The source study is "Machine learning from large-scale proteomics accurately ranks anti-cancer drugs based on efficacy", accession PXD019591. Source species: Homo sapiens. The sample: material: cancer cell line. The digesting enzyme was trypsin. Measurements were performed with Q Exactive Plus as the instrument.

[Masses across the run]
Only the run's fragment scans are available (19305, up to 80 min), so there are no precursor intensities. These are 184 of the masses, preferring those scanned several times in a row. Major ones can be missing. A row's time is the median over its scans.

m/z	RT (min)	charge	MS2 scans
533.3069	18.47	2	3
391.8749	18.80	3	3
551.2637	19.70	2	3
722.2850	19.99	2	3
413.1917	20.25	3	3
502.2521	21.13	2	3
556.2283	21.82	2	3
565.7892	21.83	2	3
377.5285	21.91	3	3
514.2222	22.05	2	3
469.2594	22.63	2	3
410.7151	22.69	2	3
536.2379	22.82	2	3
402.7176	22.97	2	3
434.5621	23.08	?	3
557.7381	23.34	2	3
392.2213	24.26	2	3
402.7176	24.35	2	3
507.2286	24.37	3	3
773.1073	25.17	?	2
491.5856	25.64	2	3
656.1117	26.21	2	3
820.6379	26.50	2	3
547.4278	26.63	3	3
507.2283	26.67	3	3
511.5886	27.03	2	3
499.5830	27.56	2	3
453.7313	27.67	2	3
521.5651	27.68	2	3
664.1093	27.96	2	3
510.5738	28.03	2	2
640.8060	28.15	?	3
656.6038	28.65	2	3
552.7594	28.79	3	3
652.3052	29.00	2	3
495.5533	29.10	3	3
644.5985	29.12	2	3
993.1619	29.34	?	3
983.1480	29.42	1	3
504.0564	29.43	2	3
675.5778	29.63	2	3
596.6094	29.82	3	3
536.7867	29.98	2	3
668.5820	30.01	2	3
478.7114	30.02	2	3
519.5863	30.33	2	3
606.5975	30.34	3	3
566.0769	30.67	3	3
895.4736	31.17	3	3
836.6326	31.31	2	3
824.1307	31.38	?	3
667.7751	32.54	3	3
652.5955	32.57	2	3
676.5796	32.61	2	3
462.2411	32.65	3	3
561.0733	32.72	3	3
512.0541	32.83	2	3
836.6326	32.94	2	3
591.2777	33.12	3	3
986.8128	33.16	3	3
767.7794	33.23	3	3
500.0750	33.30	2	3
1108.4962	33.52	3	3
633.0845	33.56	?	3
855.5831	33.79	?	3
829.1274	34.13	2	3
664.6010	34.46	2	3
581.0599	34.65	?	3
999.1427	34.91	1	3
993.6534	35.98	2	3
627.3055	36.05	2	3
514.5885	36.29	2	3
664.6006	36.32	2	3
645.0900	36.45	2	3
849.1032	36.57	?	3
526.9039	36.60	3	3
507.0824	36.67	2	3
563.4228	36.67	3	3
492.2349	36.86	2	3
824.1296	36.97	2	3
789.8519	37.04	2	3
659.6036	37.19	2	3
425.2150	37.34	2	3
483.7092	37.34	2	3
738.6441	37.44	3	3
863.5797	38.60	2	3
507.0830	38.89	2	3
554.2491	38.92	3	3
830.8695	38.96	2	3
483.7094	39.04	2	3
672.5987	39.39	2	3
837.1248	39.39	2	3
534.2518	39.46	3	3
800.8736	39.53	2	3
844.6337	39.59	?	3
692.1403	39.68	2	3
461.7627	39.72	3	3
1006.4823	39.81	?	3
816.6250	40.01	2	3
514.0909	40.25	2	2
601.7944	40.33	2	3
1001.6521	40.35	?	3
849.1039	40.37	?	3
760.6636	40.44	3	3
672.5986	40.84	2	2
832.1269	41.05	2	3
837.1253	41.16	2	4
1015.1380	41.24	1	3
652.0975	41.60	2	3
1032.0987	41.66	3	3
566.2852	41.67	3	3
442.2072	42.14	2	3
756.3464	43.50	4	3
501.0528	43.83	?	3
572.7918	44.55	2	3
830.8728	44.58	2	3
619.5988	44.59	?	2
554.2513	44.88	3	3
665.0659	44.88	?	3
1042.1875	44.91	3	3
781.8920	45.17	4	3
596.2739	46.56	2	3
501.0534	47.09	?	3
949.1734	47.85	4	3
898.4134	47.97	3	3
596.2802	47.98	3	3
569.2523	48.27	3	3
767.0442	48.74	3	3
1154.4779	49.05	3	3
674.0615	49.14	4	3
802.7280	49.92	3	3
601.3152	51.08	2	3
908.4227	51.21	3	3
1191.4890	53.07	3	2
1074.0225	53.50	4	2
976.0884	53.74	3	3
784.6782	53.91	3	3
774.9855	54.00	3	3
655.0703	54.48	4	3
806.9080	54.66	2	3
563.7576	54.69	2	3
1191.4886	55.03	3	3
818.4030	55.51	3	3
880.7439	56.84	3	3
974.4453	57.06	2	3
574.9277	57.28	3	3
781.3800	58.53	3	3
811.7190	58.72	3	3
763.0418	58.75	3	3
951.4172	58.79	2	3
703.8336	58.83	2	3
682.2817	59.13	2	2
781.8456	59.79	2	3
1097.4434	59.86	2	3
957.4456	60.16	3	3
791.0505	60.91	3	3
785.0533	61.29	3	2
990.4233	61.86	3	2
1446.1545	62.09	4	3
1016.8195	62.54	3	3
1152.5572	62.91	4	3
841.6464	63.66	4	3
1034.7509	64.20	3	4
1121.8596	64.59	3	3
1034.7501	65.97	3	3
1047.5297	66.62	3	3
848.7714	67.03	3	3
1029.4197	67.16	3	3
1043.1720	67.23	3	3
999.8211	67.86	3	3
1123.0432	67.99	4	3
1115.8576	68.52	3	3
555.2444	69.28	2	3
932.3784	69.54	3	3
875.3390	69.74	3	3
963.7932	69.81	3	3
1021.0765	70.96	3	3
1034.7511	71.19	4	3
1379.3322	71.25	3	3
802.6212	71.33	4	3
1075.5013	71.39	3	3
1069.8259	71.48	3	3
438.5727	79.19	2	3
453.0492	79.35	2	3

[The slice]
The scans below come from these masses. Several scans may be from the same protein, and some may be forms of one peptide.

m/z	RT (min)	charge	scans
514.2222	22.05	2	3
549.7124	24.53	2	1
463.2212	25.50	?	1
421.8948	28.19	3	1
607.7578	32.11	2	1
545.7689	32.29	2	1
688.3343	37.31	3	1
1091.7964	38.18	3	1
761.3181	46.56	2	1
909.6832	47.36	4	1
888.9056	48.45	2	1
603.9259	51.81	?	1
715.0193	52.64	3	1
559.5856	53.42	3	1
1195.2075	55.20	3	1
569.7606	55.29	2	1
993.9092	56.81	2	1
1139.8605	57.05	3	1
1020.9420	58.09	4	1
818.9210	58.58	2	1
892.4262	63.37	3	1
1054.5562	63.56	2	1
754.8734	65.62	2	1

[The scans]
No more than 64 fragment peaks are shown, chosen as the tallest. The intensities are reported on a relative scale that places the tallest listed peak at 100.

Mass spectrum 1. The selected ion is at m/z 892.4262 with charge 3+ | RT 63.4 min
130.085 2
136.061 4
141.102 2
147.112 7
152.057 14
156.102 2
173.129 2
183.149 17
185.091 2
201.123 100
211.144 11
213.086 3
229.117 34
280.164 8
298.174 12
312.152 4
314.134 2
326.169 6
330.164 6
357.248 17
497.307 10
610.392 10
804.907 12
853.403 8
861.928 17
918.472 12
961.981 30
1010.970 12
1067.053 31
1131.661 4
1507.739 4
Marked peaks: 130.085 = y1-NH3, 147.112 = y1, 183.149 = int. PL-CO, 185.091 = int. DP-CO, 201.123 = a2, 211.144 = int. PL, 213.086 = int. DP, 229.117 = b2, 280.164 = int. PLS-H2O, 298.174 = int. PLS, 312.152 = b3-H2O, 314.134 = int. TDP, 326.169 = int. DPL, 330.164 = b3, 357.248 = y3, 497.307 = y5-H3PO4, 610.392 = y6-H3PO4, 804.907 = y15-H3PO4++, 861.928 = y16-H3PO4++, 918.472 = y17-H3PO4++, 961.981 = y18-H3PO4++, 1010.970 = y18++, 1067.053 = y20-H3PO4++, 1507.739 = y14-H3PO4
Best match: DITDPLSLNTC(cam)TDEGHVVLAS(ph)PLK (0.99)
Source protein: 7SK snRNA methylphosphate capping enzyme (MEPCE, Q7L2J0)

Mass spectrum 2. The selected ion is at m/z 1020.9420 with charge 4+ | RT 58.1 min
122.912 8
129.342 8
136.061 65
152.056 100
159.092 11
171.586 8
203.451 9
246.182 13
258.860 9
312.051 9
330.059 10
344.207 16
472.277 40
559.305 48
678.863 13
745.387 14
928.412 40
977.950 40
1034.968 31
Marked peaks: 159.092 = immonium W, 246.182 = y2, 472.277 = y4, 559.305 = y5, 745.387 = y6, 928.412 = b16++, 977.950 = b17++, 1034.968 = b18++
Best match: RTETSLPETEVDHNMDVNT(ph)EEDDDGELALWSPEVK (0.55)
Source protein: InaD-like protein (PATJ, Q8NI35), if the peptide is right

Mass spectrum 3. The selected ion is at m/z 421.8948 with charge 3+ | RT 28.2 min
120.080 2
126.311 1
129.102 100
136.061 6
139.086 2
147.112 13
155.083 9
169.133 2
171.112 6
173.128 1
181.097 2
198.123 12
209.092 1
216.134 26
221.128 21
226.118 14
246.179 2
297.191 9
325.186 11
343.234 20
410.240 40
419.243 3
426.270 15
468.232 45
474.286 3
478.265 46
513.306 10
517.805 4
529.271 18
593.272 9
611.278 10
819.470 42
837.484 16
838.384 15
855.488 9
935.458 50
Marked peaks: 129.102 = y1-H2O, 147.112 = y1, 173.128 = a2, 226.118 = int. PGA, 246.179 = y2, 325.186 = int. PGAV, 343.234 = y3, 419.243 = y9-H3PO4++, 426.270 = b4, 468.232 = y9++, 513.306 = y5-H3PO4, 593.272 = y5-H2O, 611.278 = y5, 837.484 = y9-H3PO4, 935.458 = y9
Best match: ISKPGAVS(ph)TPVK (0.70); alternatively ISKPGAVST(ph)PVK (0.25)
The site of the modification is ambiguous.
Source protein: Tight junction protein 1 (TJP1, Q07157)

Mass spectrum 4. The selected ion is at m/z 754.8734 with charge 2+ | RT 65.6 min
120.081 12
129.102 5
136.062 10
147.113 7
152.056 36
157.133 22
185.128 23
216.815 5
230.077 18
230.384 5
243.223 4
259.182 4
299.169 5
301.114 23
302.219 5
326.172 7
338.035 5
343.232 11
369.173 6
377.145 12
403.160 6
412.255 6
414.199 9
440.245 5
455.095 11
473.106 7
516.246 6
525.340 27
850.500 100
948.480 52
Marked peaks: 120.081 = immonium F, 129.102 = y1-H2O, 147.113 = y1, 157.133 = a2, 185.128 = b2, 230.077 = int. ND, 299.169 = b3, 301.114 = int. AND, 326.172 = int. PLD, 343.232 = y3, 377.145 = int. NDF, 412.255 = y4-H3PO4, 414.199 = b4, 525.340 = y5-H3PO4, 850.500 = y8-H3PO4, 948.480 = y8
Best match: LANDFPLDLS(ph)PVK (0.99)
Source protein: Zinc finger protein 462 (ZNF462, Q96JM2)

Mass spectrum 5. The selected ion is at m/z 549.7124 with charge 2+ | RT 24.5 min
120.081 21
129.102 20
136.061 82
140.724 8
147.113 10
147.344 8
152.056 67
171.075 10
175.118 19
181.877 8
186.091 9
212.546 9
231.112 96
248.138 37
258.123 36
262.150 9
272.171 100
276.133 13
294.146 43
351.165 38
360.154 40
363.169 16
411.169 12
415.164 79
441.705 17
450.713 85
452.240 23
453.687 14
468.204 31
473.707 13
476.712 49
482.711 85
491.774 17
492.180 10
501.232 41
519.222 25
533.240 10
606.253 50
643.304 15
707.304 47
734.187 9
Marked peaks: 120.081 = immonium F, 129.102 = y1-H2O, 147.113 = y1, 248.138 = a2, 258.123 = b2-H2O, 276.133 = b2, 294.146 = y2, 360.154 = b3-NH3, 363.169 = y3-H2O, 468.204 = y4, 533.240 = b5-H3PO4, 707.304 = b7-H3PO4
Best match: QFTS(ph)SSSM(ox)K (0.40); alternatively QFTSSSS(ph)M(ox)K (0.25); alternatively QFTSS(ph)SSM(ox)K (0.20); alternatively QFT(ph)SSSSM(ox)K (0.05)
The site of the modification is ambiguous.
Source protein: Keratin, type I cytoskeletal 14 (KRT14, P02533) (or a close relative), a common contaminant

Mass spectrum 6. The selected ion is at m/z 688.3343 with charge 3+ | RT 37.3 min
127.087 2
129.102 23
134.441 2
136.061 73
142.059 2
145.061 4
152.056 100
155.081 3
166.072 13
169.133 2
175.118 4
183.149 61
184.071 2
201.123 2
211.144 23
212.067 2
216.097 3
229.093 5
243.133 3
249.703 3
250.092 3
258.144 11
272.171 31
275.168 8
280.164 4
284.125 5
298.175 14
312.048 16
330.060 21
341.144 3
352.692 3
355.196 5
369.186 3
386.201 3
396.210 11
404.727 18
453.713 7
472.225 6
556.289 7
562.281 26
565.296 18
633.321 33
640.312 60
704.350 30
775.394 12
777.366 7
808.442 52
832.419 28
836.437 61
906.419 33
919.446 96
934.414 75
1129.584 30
Marked peaks: 129.102 = y1-H2O, 145.061 = int. SG, 183.149 = int. PL-CO, 201.123 = int. LS, 211.144 = int. PL, 212.067 = b2-NH3, 216.097 = int. SGA, 229.093 = b2, 258.144 = y2-NH3, 275.168 = y2, 280.164 = int. PLS-H2O, 298.175 = int. PLS, 355.196 = int. PLSG, 369.186 = b7-H3PO4++, 386.201 = y3-H2O, 472.225 = b4, 556.289 = y12-H2O++, 562.281 = y5, 565.296 = y12++, 633.321 = y6, 640.312 = b6-H3PO4, 704.350 = y7, 775.394 = y8, 832.419 = y9, 836.437 = b8-H3PO4, 906.419 = a8, 919.446 = y10, 934.414 = b8, 1129.584 = y12
Best match: NNSRVS(ph)PVPLSGAAAGTEQK (0.98)
Source protein: Zinc finger protein 462 (ZNF462, Q96JM2)

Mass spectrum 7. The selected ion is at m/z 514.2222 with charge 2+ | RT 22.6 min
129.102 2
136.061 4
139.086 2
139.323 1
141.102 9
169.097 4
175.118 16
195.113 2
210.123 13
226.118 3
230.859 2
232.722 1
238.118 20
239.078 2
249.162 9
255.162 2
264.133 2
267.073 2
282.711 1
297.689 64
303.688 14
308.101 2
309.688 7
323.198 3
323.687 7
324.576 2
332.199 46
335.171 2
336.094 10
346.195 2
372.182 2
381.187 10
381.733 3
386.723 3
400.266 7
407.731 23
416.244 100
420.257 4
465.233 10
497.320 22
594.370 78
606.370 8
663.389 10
Marked peaks: 169.097 = b2-H3PO4, 175.118 = y1, 195.113 = int. PP, 239.078 = a2, 249.162 = y4++, 267.073 = b2, 297.689 = y5++, 332.199 = y6-H3PO4++, 336.094 = b3-H3PO4, 372.182 = y6-H2O++, 381.187 = y6++, 381.733 = y7-H3PO4++, 400.266 = y3, 420.257 = int. PPPK, 465.233 = parent-H3PO4++, 497.320 = y4, 594.370 = y5, 663.389 = y6-H3PO4
Best match: S(ph)VS(ph)PPPKR (0.99)
Source protein: Serine/arginine-rich splicing factor 6 (SRSF6, Q13247)

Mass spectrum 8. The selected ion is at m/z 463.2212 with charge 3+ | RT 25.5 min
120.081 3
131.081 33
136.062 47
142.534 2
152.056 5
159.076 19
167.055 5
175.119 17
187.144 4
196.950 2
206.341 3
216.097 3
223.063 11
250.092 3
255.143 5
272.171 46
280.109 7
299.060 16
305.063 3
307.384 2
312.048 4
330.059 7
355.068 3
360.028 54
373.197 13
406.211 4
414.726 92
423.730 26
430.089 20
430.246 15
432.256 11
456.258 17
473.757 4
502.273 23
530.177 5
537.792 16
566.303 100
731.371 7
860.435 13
Marked peaks: 131.081 = a2, 159.076 = b2, 175.119 = y1, 216.097 = b3, 255.143 = y2-NH3, 272.171 = y2, 430.246 = y8-H3PO4++, 473.757 = y9-H3PO4++, 502.273 = y10-H3PO4++, 537.792 = y11-H3PO4++, 566.303 = y12-H3PO4++
Best match: SAGAGSPARPPS(ph)PR (0.70); alternatively SAGAGS(ph)PARPPSPR (0.25)
The site of the modification is ambiguous.
Source protein: U7 snRNA-associated Sm-like protein LSm11 (LSM11, P83369)

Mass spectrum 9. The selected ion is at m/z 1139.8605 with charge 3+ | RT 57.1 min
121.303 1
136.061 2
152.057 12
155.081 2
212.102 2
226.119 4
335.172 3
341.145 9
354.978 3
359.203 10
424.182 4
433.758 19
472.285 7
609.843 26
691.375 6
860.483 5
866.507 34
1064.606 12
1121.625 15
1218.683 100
Marked peaks: 155.081 = int. PG, 212.102 = int. NP, 226.119 = int. PQ, 341.145 = int. PQD, 359.203 = y3, 433.758 = y8++, 472.285 = y4, 609.843 = y12++, 691.375 = y13++, 866.507 = y8, 1064.606 = y10, 1121.625 = y11, 1218.683 = y12
Best match: TSSDSALHTSVMNPS(ph)PQDTYPGPTPPSILPSR (0.20); alternatively TSS(ph)DSALHTSVMNPSPQDTYPGPTPPSILPSR (0.05); alternatively TSSDS(ph)ALHTSVMNPSPQDTYPGPTPPSILPSR (0.05); alternatively T(ph)SSDSALHTSVMNPSPQDTYPGPTPPSILPSR (0.05)
The site of the modification is ambiguous.
Source protein: CREB-regulated transcription coactivator 2 (CRTC2, Q53ET0), if the peptide is right

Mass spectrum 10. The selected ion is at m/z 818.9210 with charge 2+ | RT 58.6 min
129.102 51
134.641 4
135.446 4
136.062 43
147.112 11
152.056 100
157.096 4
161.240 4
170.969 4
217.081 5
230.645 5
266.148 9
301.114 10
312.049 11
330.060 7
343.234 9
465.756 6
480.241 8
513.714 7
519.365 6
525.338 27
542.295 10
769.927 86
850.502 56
Compared with scan 4, the neutral mass is about 128.10 Da heavier. The peaks in common include that scan's y1 and y3. Moved by the same mass: scan 4's b4 to 542.295 (b5 here).
Marked peaks: 129.102 = y1-H2O, 147.112 = y1, 301.114 = int. AND, 343.234 = y3, 525.338 = y5-H3PO4, 542.295 = b5, 769.927 = parent-H3PO4++, 850.502 = y8-H3PO4
Best match: KLANDFPLDLS(ph)PVK (0.90)
Source protein: Zinc finger protein 462 (ZNF462, Q96JM2)

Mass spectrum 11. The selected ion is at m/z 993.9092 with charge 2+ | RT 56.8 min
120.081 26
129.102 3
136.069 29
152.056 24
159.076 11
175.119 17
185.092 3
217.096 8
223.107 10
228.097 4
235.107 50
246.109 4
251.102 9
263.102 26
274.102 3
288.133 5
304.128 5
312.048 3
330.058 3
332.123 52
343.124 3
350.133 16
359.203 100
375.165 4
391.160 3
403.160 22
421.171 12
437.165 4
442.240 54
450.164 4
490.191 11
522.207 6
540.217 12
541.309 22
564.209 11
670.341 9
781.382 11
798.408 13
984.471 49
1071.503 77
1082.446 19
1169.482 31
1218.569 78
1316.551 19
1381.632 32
Marked peaks: 120.081 = immonium F, 159.076 = int. SA, 175.119 = y1, 185.092 = int. PS, 223.107 = int. SY-CO, 228.097 = int. SAS-H2O, 235.107 = a2, 246.109 = int. SAS, 251.102 = int. SY, 263.102 = b2, 274.102 = int. SGE, 332.123 = b3-H2O, 350.133 = b3, 359.203 = y3, 403.160 = b4-H2O, 421.171 = b4, 442.240 = y4-H3PO4, 490.191 = b5-H2O, 522.207 = y4-H2O, 540.217 = y4, 541.309 = y5-H3PO4, 798.408 = y7-H3PO4, 984.471 = y9-H3PO4, 1071.503 = y10-H3PO4, 1082.446 = y9, 1169.482 = y10, 1218.569 = y11-H3PO4, 1316.551 = y11, 1381.632 = y12-H3PO4
Best match: DFSASYFSGEQEVT(ph)PSR (0.98)
Source protein: Centromere protein F (CENPF, P49454)

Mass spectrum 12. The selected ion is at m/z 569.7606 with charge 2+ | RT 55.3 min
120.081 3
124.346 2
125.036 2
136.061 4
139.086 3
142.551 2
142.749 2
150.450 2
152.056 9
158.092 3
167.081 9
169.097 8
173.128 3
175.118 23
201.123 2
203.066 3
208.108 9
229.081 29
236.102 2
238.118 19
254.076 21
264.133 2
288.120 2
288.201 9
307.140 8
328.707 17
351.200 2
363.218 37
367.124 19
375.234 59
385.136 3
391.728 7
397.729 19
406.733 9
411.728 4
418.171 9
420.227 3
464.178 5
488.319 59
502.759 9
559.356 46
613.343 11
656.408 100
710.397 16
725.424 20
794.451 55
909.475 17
Marked peaks: 158.092 = y1-NH3, 169.097 = int. PA, 173.128 = int. LS-CO, 175.118 = y1, 201.123 = int. LS, 203.066 = int. DS, 229.081 = b2, 288.120 = a3, 288.201 = y2, 328.707 = y6++, 363.218 = y7-H3PO4++, 375.234 = y3, 385.136 = b4-H3PO4, 406.733 = y8-H3PO4++, 488.319 = y4, 559.356 = y5, 656.408 = y6, 725.424 = y7-H3PO4
Best match: (ac)-ADSS(ph)PALSLR (0.99)
Source protein: LysM and putative peptidoglycan-binding domain-containing protein 2 (LYSMD2, Q8IV50)

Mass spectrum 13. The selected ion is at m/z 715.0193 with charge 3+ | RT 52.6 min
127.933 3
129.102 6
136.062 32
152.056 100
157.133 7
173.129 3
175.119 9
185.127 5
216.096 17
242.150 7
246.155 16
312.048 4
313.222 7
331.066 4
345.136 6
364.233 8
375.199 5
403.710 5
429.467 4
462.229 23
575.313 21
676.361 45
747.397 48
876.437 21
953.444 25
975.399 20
Marked peaks: 175.119 = y1, 216.096 = int. SQ, 246.155 = y2, 345.136 = int. SQE, 364.233 = b3, 375.199 = y3, 462.229 = y4, 575.313 = y5, 676.361 = y6, 747.397 = y7, 876.437 = y8, 953.444 = b8
Best match: LLHPS(ph)PDLVSQEATLSEAR (0.98)
Source protein: C-Maf-inducing protein (CMIP, Q8IY22)

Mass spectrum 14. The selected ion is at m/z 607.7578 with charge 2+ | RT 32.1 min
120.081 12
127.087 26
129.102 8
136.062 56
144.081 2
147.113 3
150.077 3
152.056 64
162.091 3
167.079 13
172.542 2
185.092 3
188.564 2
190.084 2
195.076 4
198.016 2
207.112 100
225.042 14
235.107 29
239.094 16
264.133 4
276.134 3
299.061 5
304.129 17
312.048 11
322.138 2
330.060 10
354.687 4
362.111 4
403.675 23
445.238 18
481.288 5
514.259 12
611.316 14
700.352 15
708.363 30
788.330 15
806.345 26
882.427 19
Marked peaks: 120.081 = immonium F, 129.102 = y1-H2O, 147.113 = y1, 167.079 = int. SP-H2O, 185.092 = int. SP, 207.112 = a2, 235.107 = b2, 304.129 = b3-H2O, 322.138 = b3, 354.687 = y7-H3PO4++, 362.111 = int. PPS(ph), 403.675 = y7++, 445.238 = y4, 514.259 = y5-H3PO4, 611.316 = y6-H3PO4, 708.363 = y7-H3PO4, 788.330 = y7-H2O, 806.345 = y7, 882.427 = y9-H3PO4
Best match: SFSSPPS(ph)PSNK (0.98)
Source protein: Uncharacterized protein C6orf132 (C6orf132, Q5T0Z8)

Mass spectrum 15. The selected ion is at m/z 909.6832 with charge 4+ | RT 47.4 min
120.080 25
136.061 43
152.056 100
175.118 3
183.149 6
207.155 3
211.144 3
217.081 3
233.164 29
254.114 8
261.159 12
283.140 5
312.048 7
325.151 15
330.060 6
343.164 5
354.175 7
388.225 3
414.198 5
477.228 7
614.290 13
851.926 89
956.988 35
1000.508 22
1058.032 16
Marked peaks: 120.080 = immonium F, 183.149 = int. PL-CO, 211.144 = int. PL, 217.081 = int. ES, 233.164 = a2, 261.159 = b2, 283.140 = int. PQG, 414.198 = int. QGLD, 477.228 = y4, 614.290 = y5, 851.926 = y16++, 956.988 = y18++, 1000.508 = y19++, 1058.032 = y20++
Best match: FLSAQSHSTS(ph)PQGLDSPLPLEGSGAHQVLHNESK (0.30); alternatively FLS(ph)AQSHSTSPQGLDSPLPLEGSGAHQVLHNESK (0.10); alternatively FLSAQSHS(ph)TSPQGLDSPLPLEGSGAHQVLHNESK (0.05); alternatively FLSAQS(ph)HSTSPQGLDSPLPLEGSGAHQVLHNESK (0.05)
The site of the modification is ambiguous.
Source protein: Protein FAM83H (FAM83H, Q6ZRV2), if the peptide is right

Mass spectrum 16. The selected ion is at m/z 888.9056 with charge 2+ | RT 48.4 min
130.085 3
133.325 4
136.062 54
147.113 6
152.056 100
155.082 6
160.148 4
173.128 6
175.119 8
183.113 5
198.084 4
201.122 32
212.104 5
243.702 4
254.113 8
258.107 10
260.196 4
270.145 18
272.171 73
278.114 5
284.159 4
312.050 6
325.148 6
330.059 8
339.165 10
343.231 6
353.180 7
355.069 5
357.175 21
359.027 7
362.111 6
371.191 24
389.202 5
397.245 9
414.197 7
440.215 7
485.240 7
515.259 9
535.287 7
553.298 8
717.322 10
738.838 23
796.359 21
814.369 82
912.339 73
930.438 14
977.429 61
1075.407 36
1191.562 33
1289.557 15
Marked peaks: 173.128 = a2, 175.119 = y1, 183.113 = b2-H2O, 201.122 = b2, 270.145 = b3-H2O, 272.171 = y2, 357.175 = b4-H2O, 389.202 = int. TSSI, 515.259 = y5-H3PO4, 717.322 = y7-H3PO4, 814.369 = y8-H3PO4, 912.339 = y8, 977.429 = y9-H3PO4, 1075.407 = y9, 1191.562 = y11-H3PO4, 1289.557 = y11
Best match: VTSSITIYPSDSSS(ph)PR (0.80); alternatively VTSSITIYPSDS(ph)SSPR (0.10); alternatively VTSSITIYPSDSS(ph)SPR (0.05)
The site of the modification is ambiguous.
Source protein: Leucine zipper protein 1 (LUZP1, Q86V48)

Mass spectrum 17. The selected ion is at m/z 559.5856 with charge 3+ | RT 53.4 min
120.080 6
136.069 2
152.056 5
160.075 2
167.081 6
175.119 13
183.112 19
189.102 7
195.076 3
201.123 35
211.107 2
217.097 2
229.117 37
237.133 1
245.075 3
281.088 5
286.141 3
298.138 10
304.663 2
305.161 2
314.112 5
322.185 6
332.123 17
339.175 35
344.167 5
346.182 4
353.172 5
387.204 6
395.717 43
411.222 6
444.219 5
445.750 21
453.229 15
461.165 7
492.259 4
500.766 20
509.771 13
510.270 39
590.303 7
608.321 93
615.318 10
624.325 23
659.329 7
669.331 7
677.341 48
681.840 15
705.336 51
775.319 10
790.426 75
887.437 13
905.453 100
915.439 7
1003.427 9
Marked peaks: no assignments
Best match: no confident match

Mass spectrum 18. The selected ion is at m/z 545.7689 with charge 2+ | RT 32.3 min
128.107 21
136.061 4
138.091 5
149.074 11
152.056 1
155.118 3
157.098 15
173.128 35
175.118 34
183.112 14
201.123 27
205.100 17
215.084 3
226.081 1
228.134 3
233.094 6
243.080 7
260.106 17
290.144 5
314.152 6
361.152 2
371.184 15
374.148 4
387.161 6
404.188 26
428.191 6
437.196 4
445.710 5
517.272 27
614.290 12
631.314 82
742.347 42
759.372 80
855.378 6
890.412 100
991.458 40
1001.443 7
Marked peaks: 173.128 = a2, 175.118 = y1, 183.112 = b2-H2O, 201.123 = b2, 205.100 = int. TM-CO, 215.084 = int. TM-H2O, 228.134 = int. NL, 233.094 = int. TM, 260.106 = int. MQ, 290.144 = y2, 314.152 = b3-H2O, 361.152 = int. TMQ, 371.184 = y6-H2O++, 374.148 = int. MQN, 387.161 = y3-NH3, 404.188 = y3, 437.196 = y7-NH3++, 445.710 = y7++, 517.272 = y4, 614.290 = y5-NH3, 631.314 = y5, 742.347 = y6-NH3, 759.372 = y6, 890.412 = y7, 991.458 = y8
Best match: VTMQNLNDR (0.99)
Source protein: Keratin, type I cytoskeletal 14 (KRT14, P02533) (or a close relative), a common contaminant

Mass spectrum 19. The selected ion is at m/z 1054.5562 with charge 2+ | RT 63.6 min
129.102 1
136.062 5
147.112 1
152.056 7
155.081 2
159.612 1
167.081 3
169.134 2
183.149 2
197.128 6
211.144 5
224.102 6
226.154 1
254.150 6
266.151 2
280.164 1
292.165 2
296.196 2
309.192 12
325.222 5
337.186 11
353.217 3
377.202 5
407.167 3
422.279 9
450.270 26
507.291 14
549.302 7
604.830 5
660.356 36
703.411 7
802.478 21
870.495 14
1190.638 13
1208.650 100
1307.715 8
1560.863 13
Marked peaks: 129.102 = y1-H2O, 147.112 = y1, 155.081 = int. GP, 169.134 = int. PV-CO, 183.149 = int. PL-CO, 197.128 = int. PV, 211.144 = int. PL, 224.102 = b3-H3PO4, 254.150 = int. GPV, 296.196 = int. PVV, 337.186 = b4-H3PO4, 353.217 = int. GPVV, 377.202 = y3, 450.270 = b5-H3PO4, 507.291 = b6-H3PO4, 549.302 = int. PGPSPI, 604.830 = y12++, 660.356 = y6, 703.411 = b8-H3PO4, 802.478 = b9-H3PO4, 870.495 = y8, 1190.638 = y12-H2O, 1208.650 = y12, 1307.715 = y13, 1560.863 = y16
Best match: GS(ph)PLLGPVVPGPSPIPSVTEK (0.98)
Source protein: Centromere protein F (CENPF, P49454)

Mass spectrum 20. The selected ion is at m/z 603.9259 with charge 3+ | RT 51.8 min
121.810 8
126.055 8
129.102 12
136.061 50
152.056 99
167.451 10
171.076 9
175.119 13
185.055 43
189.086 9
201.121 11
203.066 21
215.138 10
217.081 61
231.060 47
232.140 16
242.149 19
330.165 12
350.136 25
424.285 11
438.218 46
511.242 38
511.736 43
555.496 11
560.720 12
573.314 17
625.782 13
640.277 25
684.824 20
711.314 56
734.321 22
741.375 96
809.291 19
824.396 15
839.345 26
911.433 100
Marked peaks: 175.119 = y1, 189.086 = int. SE-CO, 201.121 = int. IS, 203.066 = a2, 217.081 = int. SE, 231.060 = b2, 232.140 = y2, 242.149 = int. IQ, 330.165 = int. ISE, 438.218 = y4-H3PO4, 560.720 = y10-NH3++, 625.782 = y11++, 640.277 = y6-H3PO4, 684.824 = y13-H3PO4++, 711.314 = y7-H3PO4, 741.375 = y14-H3PO4++, 809.291 = y7, 824.396 = y8-H3PO4, 911.433 = y9-H3PO4
Best match: DDISEIQSLASDHS(ph)GR (0.95); alternatively DDISEIQSLAS(ph)DHSGR (0.05)
The site of the modification is ambiguous.
Source protein: Tight junction protein 1 (TJP1, Q07157)

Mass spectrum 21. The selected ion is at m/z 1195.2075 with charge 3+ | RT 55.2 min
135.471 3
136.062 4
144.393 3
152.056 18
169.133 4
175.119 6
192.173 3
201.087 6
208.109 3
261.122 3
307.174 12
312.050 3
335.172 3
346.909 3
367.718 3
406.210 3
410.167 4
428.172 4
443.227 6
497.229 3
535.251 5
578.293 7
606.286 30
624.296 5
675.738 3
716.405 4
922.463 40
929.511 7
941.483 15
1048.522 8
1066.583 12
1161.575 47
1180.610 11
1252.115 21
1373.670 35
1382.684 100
Marked peaks: 175.119 = y1, 201.087 = b2, 261.122 = int. PY, 428.172 = b5-H3PO4, 443.227 = int. NLTN, 624.296 = b7-H3PO4, 716.405 = y6, 929.511 = y8, 1048.522 = y20++, 1066.583 = y9, 1161.575 = y22++, 1180.610 = y10, 1382.684 = y26-H3PO4++
Best match: AEASS(ph)PVPYLS(ph)PETNPASSTSAVNHNVNLTNVR (0.65); alternatively AEAS(ph)SPVPYLS(ph)PETNPASSTSAVNHNVNLTNVR (0.20)
The site of the modification is ambiguous.
Source protein: Tight junction protein 1 (TJP1, Q07157)

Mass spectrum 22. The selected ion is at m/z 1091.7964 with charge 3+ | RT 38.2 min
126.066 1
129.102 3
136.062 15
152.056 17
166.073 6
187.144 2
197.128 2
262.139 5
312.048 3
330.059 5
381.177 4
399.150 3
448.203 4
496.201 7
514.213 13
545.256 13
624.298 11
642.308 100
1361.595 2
Marked peaks: 129.102 = y1-H2O, 187.144 = a2, 197.128 = b2-H2O, 262.139 = y2, 381.177 = int. EPPG, 399.150 = int. PGED, 448.203 = y4, 496.201 = int. PPGED, 545.256 = y5, 624.298 = y6-H2O, 642.308 = y6, 1361.595 = y12
Best match: ITETGAVKPTGEC(cam)SGEQS(ph)PDTNYEPPGEDK (0.30); alternatively IT(ph)ETGAVKPTGEC(cam)SGEQSPDTNYEPPGEDK (0.10); alternatively ITETGAVKPTGEC(cam)S(ph)GEQSPDTNYEPPGEDK (0.05)
The site of the modification is ambiguous.
Source protein: Centromere protein F (CENPF, P49454), if the peptide is right

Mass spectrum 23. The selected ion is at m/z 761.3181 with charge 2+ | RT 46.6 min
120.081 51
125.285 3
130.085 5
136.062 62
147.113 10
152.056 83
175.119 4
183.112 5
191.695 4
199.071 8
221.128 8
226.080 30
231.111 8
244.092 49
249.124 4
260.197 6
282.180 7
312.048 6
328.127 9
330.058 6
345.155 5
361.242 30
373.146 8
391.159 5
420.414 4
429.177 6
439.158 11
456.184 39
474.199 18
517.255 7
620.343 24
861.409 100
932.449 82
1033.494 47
Marked peaks: 120.081 = immonium F, 130.085 = y1-NH3, 147.113 = y1, 221.128 = int. FT-CO, 226.080 = b2-H2O, 231.111 = int. FT-H2O, 244.092 = b2, 249.124 = int. FT, 260.197 = y2, 361.242 = y3, 373.146 = b3-H2O, 391.159 = b3, 474.199 = b4-H2O, 517.255 = y10-H3PO4++, 620.343 = y5, 861.409 = y8-H3PO4, 932.449 = y9-H3PO4, 1033.494 = y10-H3PO4
Best match: ENFTAGS(ph)DC(cam)VTLK (0.99)
Source protein: Protein FAM110C (FAM110C, Q1W6H9)

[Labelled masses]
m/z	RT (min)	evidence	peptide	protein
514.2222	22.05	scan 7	S(ph)VS(ph)PPPKR	SRSF6
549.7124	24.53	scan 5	QFTS(ph)SSSM(ox)K (site uncertain)	KRT14 (or a close relative), a contaminant
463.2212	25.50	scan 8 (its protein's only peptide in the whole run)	SAGAGSPARPPS(ph)PR (site uncertain)	LSM11 (rests on one peptide)
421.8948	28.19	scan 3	ISKPGAVS(ph)TPVK (site uncertain)	TJP1
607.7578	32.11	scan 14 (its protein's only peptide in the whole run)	SFSSPPS(ph)PSNK	C6orf132 (rests on one peptide)
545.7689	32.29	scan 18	VTMQNLNDR	KRT14 (or a close relative), a contaminant
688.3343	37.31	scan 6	NNSRVS(ph)PVPLSGAAAGTEQK	ZNF462
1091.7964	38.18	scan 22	ITETGAVKPTGEC(cam)SGEQS(ph)PDTNYEPPGEDK (only a guess)	CENPF, if the peptide is right
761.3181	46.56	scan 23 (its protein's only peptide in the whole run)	ENFTAGS(ph)DC(cam)VTLK	FAM110C (rests on one peptide)
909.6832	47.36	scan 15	FLSAQSHSTS(ph)PQGLDSPLPLEGSGAHQVLHNESK (only a guess)	FAM83H, if the peptide is right
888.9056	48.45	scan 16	VTSSITIYPSDSSS(ph)PR (site uncertain)	LUZP1
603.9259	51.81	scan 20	DDISEIQSLASDHS(ph)GR (site uncertain)	TJP1
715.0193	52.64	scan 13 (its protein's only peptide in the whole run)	LLHPS(ph)PDLVSQEATLSEAR	CMIP (rests on one peptide)
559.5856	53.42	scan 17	unassigned	-
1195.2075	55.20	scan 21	AEASS(ph)PVPYLS(ph)PETNPASSTSAVNHNVNLTNVR (site uncertain)	TJP1
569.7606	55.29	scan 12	(ac)-ADSS(ph)PALSLR	LYSMD2
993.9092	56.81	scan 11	DFSASYFSGEQEVT(ph)PSR	CENPF
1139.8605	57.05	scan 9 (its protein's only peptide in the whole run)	TSSDSALHTSVMNPS(ph)PQDTYPGPTPPSILPSR (only a guess)	CRTC2, if the peptide is right (rests on one peptide)
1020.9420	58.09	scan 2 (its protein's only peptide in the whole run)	RTETSLPETEVDHNMDVNT(ph)EEDDDGELALWSPEVK (uncertain)	PATJ, if the peptide is right (rests on one peptide)
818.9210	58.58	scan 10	KLANDFPLDLS(ph)PVK	ZNF462
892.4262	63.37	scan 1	DITDPLSLNTC(cam)TDEGHVVLAS(ph)PLK	MEPCE
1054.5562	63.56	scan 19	GS(ph)PLLGPVVPGPSPIPSVTEK	CENPF
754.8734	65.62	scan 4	LANDFPLDLS(ph)PVK	ZNF462

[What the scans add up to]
- Scans 3, 20 and 21: 3 peptides of Tight junction protein 1 (TJP1, Q07157). These scans cover residues 287-302, 346-357 and 923-955 of its 1748 residues.
- Scans 4, 6 and 10: 3 peptides of Zinc finger protein 462 (ZNF462, Q96JM2). These scans cover residues 678-691 and 2167-2186 of its 2506 residues.
- Scans 5 and 18: 2 peptides of Keratin, type I cytoskeletal 14 (KRT14, P02533), a common contaminant. These scans cover residues 7-15 and 117-125 of its 472 residues. Each could also come from a close relative.
- Scans 11 and 19: 2 peptides of Centromere protein F (CENPF, P49454). These scans cover residues 240-256 and 2899-2919 of its 3114 residues. Scan 22 may belong here too.